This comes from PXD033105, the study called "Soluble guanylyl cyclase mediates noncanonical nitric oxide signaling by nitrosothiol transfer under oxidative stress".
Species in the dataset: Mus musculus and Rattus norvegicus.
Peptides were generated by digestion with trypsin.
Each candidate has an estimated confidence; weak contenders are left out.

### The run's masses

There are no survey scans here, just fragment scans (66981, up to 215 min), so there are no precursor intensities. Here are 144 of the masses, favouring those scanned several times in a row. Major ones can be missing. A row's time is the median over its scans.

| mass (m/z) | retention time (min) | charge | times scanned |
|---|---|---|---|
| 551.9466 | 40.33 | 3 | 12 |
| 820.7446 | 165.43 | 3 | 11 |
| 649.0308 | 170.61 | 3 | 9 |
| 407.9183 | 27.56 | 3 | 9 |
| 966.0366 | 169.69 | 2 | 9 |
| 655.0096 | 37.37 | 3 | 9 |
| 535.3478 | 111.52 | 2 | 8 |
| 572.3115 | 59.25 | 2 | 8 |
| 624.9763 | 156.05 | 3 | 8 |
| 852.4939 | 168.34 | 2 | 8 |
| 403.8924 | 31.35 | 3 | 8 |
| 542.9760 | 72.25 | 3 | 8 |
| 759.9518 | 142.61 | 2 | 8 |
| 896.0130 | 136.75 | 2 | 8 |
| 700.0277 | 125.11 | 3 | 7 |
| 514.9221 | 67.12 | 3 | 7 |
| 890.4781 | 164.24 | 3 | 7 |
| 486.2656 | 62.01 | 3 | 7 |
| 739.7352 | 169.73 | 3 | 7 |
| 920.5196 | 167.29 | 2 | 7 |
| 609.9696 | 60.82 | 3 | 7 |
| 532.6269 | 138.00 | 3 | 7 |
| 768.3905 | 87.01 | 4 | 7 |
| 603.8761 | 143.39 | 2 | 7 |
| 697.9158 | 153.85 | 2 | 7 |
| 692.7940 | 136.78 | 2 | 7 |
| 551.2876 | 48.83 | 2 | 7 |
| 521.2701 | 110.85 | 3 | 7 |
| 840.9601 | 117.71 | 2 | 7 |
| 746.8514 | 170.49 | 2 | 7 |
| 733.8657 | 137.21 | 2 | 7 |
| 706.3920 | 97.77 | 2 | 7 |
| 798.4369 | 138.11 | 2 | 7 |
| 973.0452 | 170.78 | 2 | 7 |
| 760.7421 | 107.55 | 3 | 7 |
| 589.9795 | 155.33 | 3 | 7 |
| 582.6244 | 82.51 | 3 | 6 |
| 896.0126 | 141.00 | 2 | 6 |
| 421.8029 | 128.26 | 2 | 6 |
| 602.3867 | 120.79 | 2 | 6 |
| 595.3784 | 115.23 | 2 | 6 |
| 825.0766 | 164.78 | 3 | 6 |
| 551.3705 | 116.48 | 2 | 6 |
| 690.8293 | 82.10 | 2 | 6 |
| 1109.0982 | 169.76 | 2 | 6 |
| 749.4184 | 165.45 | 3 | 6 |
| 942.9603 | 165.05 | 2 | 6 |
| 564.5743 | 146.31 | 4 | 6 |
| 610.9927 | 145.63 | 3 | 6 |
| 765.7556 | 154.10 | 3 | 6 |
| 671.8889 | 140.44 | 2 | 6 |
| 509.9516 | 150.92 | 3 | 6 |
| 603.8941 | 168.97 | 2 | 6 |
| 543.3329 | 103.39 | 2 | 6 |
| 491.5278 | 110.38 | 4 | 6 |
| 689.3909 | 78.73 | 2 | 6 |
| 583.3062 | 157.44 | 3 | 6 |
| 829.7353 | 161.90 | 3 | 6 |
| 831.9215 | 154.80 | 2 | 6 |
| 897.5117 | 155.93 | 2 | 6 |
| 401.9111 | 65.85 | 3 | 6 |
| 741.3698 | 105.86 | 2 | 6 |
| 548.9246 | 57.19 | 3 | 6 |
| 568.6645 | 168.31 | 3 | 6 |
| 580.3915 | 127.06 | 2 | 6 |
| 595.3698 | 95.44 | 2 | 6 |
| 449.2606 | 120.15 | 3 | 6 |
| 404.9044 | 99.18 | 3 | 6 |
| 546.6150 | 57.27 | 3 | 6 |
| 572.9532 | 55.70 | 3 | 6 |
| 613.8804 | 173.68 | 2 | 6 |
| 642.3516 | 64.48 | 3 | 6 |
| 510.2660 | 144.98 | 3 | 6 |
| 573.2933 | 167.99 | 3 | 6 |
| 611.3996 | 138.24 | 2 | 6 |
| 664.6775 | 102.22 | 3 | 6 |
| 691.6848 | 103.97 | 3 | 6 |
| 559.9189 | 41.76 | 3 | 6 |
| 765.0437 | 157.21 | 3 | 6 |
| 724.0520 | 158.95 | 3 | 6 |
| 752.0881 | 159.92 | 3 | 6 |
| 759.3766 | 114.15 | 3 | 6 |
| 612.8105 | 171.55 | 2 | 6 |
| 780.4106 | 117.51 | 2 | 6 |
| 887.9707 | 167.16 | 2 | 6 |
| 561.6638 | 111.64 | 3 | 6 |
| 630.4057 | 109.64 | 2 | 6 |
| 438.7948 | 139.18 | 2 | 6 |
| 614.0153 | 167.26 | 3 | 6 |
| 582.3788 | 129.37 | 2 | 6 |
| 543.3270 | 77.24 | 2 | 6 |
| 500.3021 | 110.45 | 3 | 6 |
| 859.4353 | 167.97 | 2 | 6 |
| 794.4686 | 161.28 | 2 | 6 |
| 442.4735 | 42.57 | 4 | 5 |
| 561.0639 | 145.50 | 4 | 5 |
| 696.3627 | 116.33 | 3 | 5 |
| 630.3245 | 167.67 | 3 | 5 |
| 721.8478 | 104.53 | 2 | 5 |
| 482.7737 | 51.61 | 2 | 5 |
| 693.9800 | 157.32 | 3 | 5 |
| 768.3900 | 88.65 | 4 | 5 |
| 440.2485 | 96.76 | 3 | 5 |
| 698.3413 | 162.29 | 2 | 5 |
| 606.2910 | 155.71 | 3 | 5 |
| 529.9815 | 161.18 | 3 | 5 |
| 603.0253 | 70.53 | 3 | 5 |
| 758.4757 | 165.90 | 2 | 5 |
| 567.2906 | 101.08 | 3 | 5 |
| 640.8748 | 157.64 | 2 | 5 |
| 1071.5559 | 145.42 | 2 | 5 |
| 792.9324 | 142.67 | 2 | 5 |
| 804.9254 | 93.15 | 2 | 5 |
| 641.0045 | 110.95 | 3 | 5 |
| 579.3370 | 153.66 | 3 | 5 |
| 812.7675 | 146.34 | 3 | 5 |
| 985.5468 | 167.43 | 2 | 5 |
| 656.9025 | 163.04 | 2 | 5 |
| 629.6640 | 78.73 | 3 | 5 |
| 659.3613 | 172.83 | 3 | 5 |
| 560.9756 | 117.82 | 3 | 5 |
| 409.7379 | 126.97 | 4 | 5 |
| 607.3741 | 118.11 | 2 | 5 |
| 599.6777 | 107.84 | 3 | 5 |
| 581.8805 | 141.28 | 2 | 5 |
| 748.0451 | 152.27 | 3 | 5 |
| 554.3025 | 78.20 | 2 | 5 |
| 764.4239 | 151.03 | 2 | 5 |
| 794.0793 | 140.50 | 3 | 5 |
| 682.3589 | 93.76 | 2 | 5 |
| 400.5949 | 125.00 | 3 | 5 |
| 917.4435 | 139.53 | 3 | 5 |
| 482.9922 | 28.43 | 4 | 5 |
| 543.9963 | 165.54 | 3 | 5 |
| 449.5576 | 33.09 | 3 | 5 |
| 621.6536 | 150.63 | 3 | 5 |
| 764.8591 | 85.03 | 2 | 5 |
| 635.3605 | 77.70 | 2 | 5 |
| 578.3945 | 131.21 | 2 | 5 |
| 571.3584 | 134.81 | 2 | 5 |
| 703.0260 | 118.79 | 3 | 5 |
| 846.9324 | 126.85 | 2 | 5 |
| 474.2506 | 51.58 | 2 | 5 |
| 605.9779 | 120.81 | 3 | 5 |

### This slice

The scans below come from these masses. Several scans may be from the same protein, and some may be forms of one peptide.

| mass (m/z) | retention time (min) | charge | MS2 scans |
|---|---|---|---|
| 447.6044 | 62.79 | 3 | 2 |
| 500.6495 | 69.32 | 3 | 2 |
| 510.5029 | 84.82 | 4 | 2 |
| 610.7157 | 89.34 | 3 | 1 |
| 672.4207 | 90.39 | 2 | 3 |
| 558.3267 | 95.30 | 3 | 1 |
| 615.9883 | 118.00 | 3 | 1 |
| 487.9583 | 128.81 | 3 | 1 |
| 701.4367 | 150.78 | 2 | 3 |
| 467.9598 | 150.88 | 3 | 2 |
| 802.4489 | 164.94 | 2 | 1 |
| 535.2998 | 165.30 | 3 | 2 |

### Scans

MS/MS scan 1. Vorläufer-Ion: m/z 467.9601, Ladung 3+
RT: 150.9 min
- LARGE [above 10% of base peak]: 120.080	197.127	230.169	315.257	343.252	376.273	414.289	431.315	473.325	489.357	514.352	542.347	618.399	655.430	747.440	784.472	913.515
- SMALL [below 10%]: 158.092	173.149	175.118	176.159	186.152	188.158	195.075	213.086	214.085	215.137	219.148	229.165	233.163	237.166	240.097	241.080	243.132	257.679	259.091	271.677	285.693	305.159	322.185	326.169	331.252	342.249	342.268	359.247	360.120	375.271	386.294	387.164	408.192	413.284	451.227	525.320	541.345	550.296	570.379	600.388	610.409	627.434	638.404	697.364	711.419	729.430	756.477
Leading candidate: [TMT6plex]-IAQLEEIK[TMT6plex]
Confidence in the match: firm, 99%
Source protein: ATP synthase peripheral stalk subunit b, mitochondrial (Atp5pb, P19511, Rattus norvegicus)
Annotated peaks:
376.273 → y1
542.347 → b3
230.169 → whole tag
414.289 → b2
343.252 → b1
489.357 → y2
618.399 → y3
655.430 → b4
315.257 → a1
784.472 → b5
514.352 → a3
913.515 → b6
747.440 → y4
600.388 → y3-18
386.294 → a2
729.430 → y4-18
627.434 → a4
215.137 → int. LE-28
241.080 → int. EE-18
243.132 → int. LE
259.091 → int. EE
756.477 → a5
359.247 → y1-17
638.404 → b4-17
525.320 → b3-17

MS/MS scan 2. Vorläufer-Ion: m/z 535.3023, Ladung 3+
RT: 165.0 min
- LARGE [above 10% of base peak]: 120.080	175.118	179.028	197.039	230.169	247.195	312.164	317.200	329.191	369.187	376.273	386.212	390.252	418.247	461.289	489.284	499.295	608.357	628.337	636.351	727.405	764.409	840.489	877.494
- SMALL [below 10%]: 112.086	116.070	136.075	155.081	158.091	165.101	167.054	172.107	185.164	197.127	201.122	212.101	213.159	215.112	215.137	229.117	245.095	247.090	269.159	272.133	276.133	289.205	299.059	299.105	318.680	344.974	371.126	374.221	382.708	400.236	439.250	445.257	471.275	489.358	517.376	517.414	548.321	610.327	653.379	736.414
Leading candidate: [TMT6plex]-STAFQLVELGPGR
Confidence in the match: firm, 99%
Source protein: Protein arginine methyltransferase NDUFAF7, mitochondrial (Ndufaf7, Q5XI79, Rattus norvegicus)
Annotated peaks:
489.284 → b3
120.080 → Imm-F
764.409 → b5
230.169 → whole tag
386.212 → y4
628.337 → y6
636.351 → b4
499.295 → y5
418.247 → b2
727.405 → y7
877.494 → b6
461.289 → a3
175.118 → y1
608.357 → a4
317.200 → b1
840.489 → y8
329.191 → y3
312.164 → y3-17
369.187 → y4-17
390.252 → a2
158.091 → y1-17
155.081 → int. GP
400.236 → b2-18
736.414 → a5
215.112 → y2-17
201.122 → int. VE-28
229.117 → int. VE
185.164 → int. LV-28
471.275 → b3-18
276.133 → int. FQ
213.159 → int. LV
610.327 → y6-18
212.101 → int. GPG
289.205 → a1
112.086 → Imm-R-17
165.101 → y3^2

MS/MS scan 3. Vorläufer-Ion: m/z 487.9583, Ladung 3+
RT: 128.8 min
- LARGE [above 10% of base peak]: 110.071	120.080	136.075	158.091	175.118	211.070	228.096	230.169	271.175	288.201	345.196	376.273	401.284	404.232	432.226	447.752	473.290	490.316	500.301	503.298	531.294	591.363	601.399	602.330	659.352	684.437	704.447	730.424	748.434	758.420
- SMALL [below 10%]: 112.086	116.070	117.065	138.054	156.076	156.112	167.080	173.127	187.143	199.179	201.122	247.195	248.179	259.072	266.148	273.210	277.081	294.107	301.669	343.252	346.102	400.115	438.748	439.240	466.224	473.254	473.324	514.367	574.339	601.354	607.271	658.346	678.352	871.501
Leading candidate: [TMT6plex]-N[Deamidated]SVAGVLTNK[TMT6plex]
Confidence in the match: firm, 99%
Source protein: Zinc finger C2HC domain-containing protein 1A (Zc2hc1a, Q8BJH1, Mus musculus)
Annotated peaks:
659.352 → b5
230.169 → whole tag
591.363 → y3
758.420 → b6
490.316 → y2
376.273 → y1
432.226 → b2
602.330 → b4
531.294 → b3
345.196 → b1
503.298 → a3
730.424 → a6
404.232 → a2
704.447 → y4
473.290 → y2-17
574.339 → y3-17
871.501 → b7

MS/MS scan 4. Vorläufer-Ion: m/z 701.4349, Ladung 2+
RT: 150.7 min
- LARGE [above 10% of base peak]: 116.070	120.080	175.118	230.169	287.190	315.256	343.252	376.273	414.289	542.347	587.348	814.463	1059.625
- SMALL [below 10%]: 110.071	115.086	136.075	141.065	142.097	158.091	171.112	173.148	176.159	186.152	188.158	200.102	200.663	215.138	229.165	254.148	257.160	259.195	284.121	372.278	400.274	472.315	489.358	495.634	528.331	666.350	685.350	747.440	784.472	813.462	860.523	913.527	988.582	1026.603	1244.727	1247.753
Same neutral mass as scan 1, at another charge and at about the same time. Shared peaks include scan 1's b1, b2, b3, b5, y1, y2 and y4.
Leading candidate: [TMT6plex]-IAQLEEIK[TMT6plex]
Confidence in the match: firm, 99%
Source protein: ATP synthase peripheral stalk subunit b, mitochondrial (Atp5pb, P19511, Rattus norvegicus)
Annotated peaks:
230.169 → whole tag
343.252 → b1
376.273 → y1
1059.625 → y7
315.256 → a1
414.289 → b2
542.347 → b3
489.358 → y2
747.440 → y4
784.472 → b5
1026.603 → b7
860.523 → y5
988.582 → y6

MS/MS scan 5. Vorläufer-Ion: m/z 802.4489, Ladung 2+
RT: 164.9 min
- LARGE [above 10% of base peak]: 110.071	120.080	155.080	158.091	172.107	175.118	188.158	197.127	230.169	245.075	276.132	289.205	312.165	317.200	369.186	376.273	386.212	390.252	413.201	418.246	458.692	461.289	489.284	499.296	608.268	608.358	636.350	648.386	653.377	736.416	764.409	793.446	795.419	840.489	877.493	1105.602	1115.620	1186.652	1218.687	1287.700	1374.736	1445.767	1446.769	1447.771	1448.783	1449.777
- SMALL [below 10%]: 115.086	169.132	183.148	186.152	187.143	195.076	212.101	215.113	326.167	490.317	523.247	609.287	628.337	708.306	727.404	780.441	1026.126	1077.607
Same neutral mass as scan 2, at another charge and at about the same time. Shared peaks include that scan's b5, b6, y1, y4, y5, y6, y7 and y8.
Leading candidate: [TMT6plex]-STAFQLVELGPGR
Confidence in the match: firm, 99%
Source protein: Protein arginine methyltransferase NDUFAF7, mitochondrial (Ndufaf7, Q5XI79, Rattus norvegicus)
Annotated peaks:
230.169 → whole tag
489.284 → b3
120.080 → Imm-F
499.296 → y5
317.200 → b1
793.446 → precursor-18^2
764.409 → b5
636.350 → b4
1105.602 → b8
418.246 → b2
175.118 → y1
386.212 → y4
312.165 → y3-17
877.493 → b6
276.132 → int. FQ
1287.700 → y12
461.289 → a3
369.186 → y4-17
736.416 → a5
390.252 → a2
608.358 → a4
840.489 → y8
289.205 → a1
1186.652 → y11
1115.620 → y10
1218.687 → b9
158.091 → y1-17
155.080 → int. GP
1077.607 → a8
727.404 → y7
628.337 → y6
212.101 → int. GPG
215.113 → y2-17

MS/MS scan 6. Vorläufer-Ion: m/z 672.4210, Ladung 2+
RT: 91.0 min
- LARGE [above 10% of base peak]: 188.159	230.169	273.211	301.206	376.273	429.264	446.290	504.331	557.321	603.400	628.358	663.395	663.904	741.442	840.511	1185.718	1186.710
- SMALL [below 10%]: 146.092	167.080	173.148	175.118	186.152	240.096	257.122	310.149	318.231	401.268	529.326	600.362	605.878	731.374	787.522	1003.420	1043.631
Leading candidate: [TMT6plex]-AQQALVQK[TMT6plex]
Confidence in the match: firm, 99%
Source protein: ATP synthase peripheral stalk subunit b, mitochondrial (Atp5pb, P19511, Rattus norvegicus)
Annotated peaks:
230.169 → whole tag
557.321 → b3
301.206 → b1
628.358 → b4
504.331 → y2
663.904 → precursor-17^2
376.273 → y1
273.211 → a1
429.264 → b2
840.511 → b6
603.400 → y3
741.442 → b5
600.362 → a4
787.522 → y5
529.326 → a3
401.268 → a2
1043.631 → y7
257.122 → int. QQ

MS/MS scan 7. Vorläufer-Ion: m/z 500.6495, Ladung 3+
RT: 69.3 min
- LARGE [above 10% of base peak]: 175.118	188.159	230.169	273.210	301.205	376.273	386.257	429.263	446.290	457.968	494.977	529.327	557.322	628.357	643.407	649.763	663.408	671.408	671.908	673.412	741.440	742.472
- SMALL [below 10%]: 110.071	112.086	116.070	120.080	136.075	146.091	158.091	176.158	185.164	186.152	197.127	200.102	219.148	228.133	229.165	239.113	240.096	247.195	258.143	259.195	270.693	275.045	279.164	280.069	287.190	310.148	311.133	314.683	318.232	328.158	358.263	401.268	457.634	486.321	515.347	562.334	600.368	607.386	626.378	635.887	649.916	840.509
Against scan 6, this peptide measures about 156.10 Da heavier. Recurring here: scan 6's b1, b2, b3, b4, b5 and b6.
Leading candidate: [TMT6plex]-AQQALVQK[TMT6plex]R
Confidence in the match: firm, 99%
Source protein: ATP synthase peripheral stalk subunit b, mitochondrial (Atp5pb, P19511, Rattus norvegicus)
Annotated peaks:
230.169 → whole tag
557.322 → b3
175.118 → y1
429.263 → b2
628.357 → b4
301.205 → b1
741.440 → b5
529.327 → a3
663.408 → b8^2
273.210 → a1
494.977 → precursor-17^3
643.407 → y3-17
742.472 → y4-17
600.368 → y8^2
401.268 → a2
158.091 → y1-17
328.158 → int. QQA
515.347 → y2-17
840.509 → b6
112.086 → Imm-R-17

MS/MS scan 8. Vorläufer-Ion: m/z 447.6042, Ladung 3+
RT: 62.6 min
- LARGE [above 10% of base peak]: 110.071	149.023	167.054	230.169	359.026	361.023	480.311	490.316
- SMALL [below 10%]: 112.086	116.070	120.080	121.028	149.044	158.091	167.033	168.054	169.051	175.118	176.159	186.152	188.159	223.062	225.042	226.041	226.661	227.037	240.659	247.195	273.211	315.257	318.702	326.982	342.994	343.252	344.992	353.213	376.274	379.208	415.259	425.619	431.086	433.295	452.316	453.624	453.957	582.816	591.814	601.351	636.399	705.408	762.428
Leading candidate: [TMT6plex]-LHVGSQGGK[TMT6plex]
Confidence in the match: firm, 99%
Source protein: Protein arginine methyltransferase NDUFAF7, mitochondrial (Ndufaf7, Q5XI79, Rattus norvegicus)
Annotated peaks:
230.169 → whole tag
480.311 → b2
110.071 → Imm-H
490.316 → y3
343.252 → b1
376.274 → y1
315.257 → a1
433.295 → y2
452.316 → a2
318.702 → b4^2
601.351 → y4-17
240.659 → b2^2
762.428 → y6
636.399 → b4
705.408 → y5

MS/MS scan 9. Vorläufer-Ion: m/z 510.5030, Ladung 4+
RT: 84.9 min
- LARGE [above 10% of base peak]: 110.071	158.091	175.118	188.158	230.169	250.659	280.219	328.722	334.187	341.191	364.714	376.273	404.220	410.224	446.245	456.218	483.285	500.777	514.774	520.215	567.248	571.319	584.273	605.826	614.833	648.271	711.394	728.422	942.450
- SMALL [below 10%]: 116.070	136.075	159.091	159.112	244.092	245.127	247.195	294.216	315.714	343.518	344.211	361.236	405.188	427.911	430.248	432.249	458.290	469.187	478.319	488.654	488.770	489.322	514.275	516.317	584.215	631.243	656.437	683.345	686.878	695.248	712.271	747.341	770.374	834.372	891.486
Leading candidate: [TMT6plex]-NRLDYHISVQDM[Oxidation]M[Oxidation]R
Confidence in the match: firm, 99%
Source protein: ATP synthase peripheral stalk subunit b, mitochondrial (Atp5pb, P19511, Rattus norvegicus)
Annotated peaks:
514.774 → b6^2
110.071 → Imm-H
364.714 → b4^2
230.169 → whole tag
410.224 → b8^3
175.118 → y1
648.271 → y5-64
446.245 → b5^2
711.394 → b4-17
605.826 → b8-18^2
728.422 → b4
614.833 → b8^2
571.319 → b7^2
158.091 → y1-17
250.659 → b2^2
520.215 → y4-64
483.285 → b2-17
712.271 → y5
834.372 → y7-64
405.188 → y3-64
891.486 → b5
343.518 → b6^3
136.075 → Imm-Y
584.215 → y4
469.187 → y3
244.092 → int. QD
747.341 → y6-64
344.211 → b1
695.248 → y5-17

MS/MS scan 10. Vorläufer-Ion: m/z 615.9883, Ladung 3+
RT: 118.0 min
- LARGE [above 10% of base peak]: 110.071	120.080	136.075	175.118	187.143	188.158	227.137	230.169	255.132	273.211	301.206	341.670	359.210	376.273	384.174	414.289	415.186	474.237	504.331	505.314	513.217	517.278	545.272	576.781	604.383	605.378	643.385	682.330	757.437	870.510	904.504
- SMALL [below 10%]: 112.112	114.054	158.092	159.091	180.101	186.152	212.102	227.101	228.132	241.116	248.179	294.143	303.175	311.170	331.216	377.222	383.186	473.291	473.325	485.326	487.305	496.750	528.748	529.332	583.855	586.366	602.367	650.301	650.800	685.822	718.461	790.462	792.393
Leading candidate: [TMT6plex]-EGEHM[Oxidation]INWVEK[TMT6plex]
Confidence in the match: firm, 99%
Source protein: ATP synthase peripheral stalk subunit b, mitochondrial (Atp5pb, P19511, Rattus norvegicus)
Annotated peaks:
230.169 → whole tag
110.071 → Imm-H
376.273 → y1
545.272 → b3
341.670 → b4^2
505.314 → y2
415.186 → b5^2
604.383 → y3
517.278 → a3
359.210 → b1
682.330 → b4
904.504 → y5
528.748 → b7^2
487.305 → y2-18
159.091 → Imm-W
331.216 → a1
790.462 → y4

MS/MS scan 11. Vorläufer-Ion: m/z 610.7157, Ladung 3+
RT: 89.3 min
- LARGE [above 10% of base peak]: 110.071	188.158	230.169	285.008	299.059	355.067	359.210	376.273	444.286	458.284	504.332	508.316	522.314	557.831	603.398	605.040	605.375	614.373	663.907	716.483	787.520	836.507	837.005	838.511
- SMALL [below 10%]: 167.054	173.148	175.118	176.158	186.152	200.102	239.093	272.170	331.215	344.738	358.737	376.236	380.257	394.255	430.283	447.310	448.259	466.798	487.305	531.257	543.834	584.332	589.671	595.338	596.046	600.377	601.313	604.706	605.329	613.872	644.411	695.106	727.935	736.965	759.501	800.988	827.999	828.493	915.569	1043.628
Compared with scan 6, this peptide measures about 486.30 Da heavier. The peaks in common include scan 6's y1, y2, y3 and y5. Moved by the same mass: that scan's b2 to 915.569 (b4 here), b3 to 1043.628 (b5 here).
Leading candidate: [TMT6plex]-EK[TMT6plex]AQQALVQK[TMT6plex]
Confidence in the match: firm, 99%
Source protein: ATP synthase peripheral stalk subunit b, mitochondrial (Atp5pb, P19511, Rattus norvegicus)
Annotated peaks:
230.169 → whole tag
557.831 → b6^2
614.373 → b7^2
522.314 → b5^2
504.332 → y2
603.398 → y3
376.273 → y1
458.284 → b4^2
605.375 → precursor-17^3+i
663.907 → b8^2
605.040 → precursor-17^3
716.483 → y4
359.210 → b1
787.520 → y5
915.569 → b4
331.215 → a1
394.255 → b3^2
727.935 → b9^2
358.737 → b2^2
487.305 → y2-17
1043.628 → b5
604.706 → precursor-18^3
759.501 → a3
200.102 → int. AQ

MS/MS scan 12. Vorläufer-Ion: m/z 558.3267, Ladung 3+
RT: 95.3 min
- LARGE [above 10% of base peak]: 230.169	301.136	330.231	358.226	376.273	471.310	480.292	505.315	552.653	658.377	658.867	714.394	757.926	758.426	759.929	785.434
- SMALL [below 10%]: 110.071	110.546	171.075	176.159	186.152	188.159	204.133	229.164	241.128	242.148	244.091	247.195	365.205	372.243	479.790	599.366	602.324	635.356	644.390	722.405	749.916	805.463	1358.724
Leading candidate: [TMT6plex]-QIQDAINREK[TMT6plex]
Confidence in the match: firm, 99%
Source protein: ATP synthase peripheral stalk subunit b, mitochondrial (Atp5pb, P19511, Rattus norvegicus)
Annotated peaks:
480.292 → y6^2
714.394 → b4
758.426 → y4-17
230.169 → whole tag
358.226 → b1
330.231 → a1
376.273 → y1
785.434 → b5
505.315 → y2
471.310 → b2
658.377 → y9^2
552.653 → precursor-17^3
599.366 → b3
644.390 → y3-17
244.091 → int. QD
242.148 → int. IQ

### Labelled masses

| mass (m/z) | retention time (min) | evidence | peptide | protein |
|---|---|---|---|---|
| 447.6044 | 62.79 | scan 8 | [TMT6plex]-LHVGSQGGK[TMT6plex] | Ndufaf7 |
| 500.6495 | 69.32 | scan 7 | [TMT6plex]-AQQALVQK[TMT6plex]R | Atp5pb |
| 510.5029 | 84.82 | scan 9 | [TMT6plex]-NRLDYHISVQDM[Oxidation]M[Oxidation]R | Atp5pb |
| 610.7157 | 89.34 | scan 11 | [TMT6plex]-EK[TMT6plex]AQQALVQK[TMT6plex] | Atp5pb |
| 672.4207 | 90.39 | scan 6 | [TMT6plex]-AQQALVQK[TMT6plex] | Atp5pb |
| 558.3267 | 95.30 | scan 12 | [TMT6plex]-QIQDAINREK[TMT6plex] | Atp5pb |
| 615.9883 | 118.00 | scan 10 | [TMT6plex]-EGEHM[Oxidation]INWVEK[TMT6plex] | Atp5pb |
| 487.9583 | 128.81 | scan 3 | [TMT6plex]-N[Deamidated]SVAGVLTNK[TMT6plex] | Zc2hc1a |
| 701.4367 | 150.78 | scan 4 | [TMT6plex]-IAQLEEIK[TMT6plex] | Atp5pb |
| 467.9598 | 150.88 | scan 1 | [TMT6plex]-IAQLEEIK[TMT6plex] | Atp5pb |
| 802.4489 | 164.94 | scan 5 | [TMT6plex]-STAFQLVELGPGR | Ndufaf7 |
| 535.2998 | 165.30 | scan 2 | [TMT6plex]-STAFQLVELGPGR | Ndufaf7 |

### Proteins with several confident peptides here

- Scans 1, 4, 6, 7, 9, 10, 11 and 12: 7 peptides of ATP synthase peripheral stalk subunit b, mitochondrial (Atp5pb, P19511, Rattus norvegicus). These scans cover residues 132-139, 145-163, 195-208 and 211-221 of its 256 residues.
- Scans 2, 5 and 8: 2 peptides of Protein arginine methyltransferase NDUFAF7, mitochondrial (Ndufaf7, Q5XI79, Rattus norvegicus). These scans cover residues 110-122 and 408-416 of its 436 residues.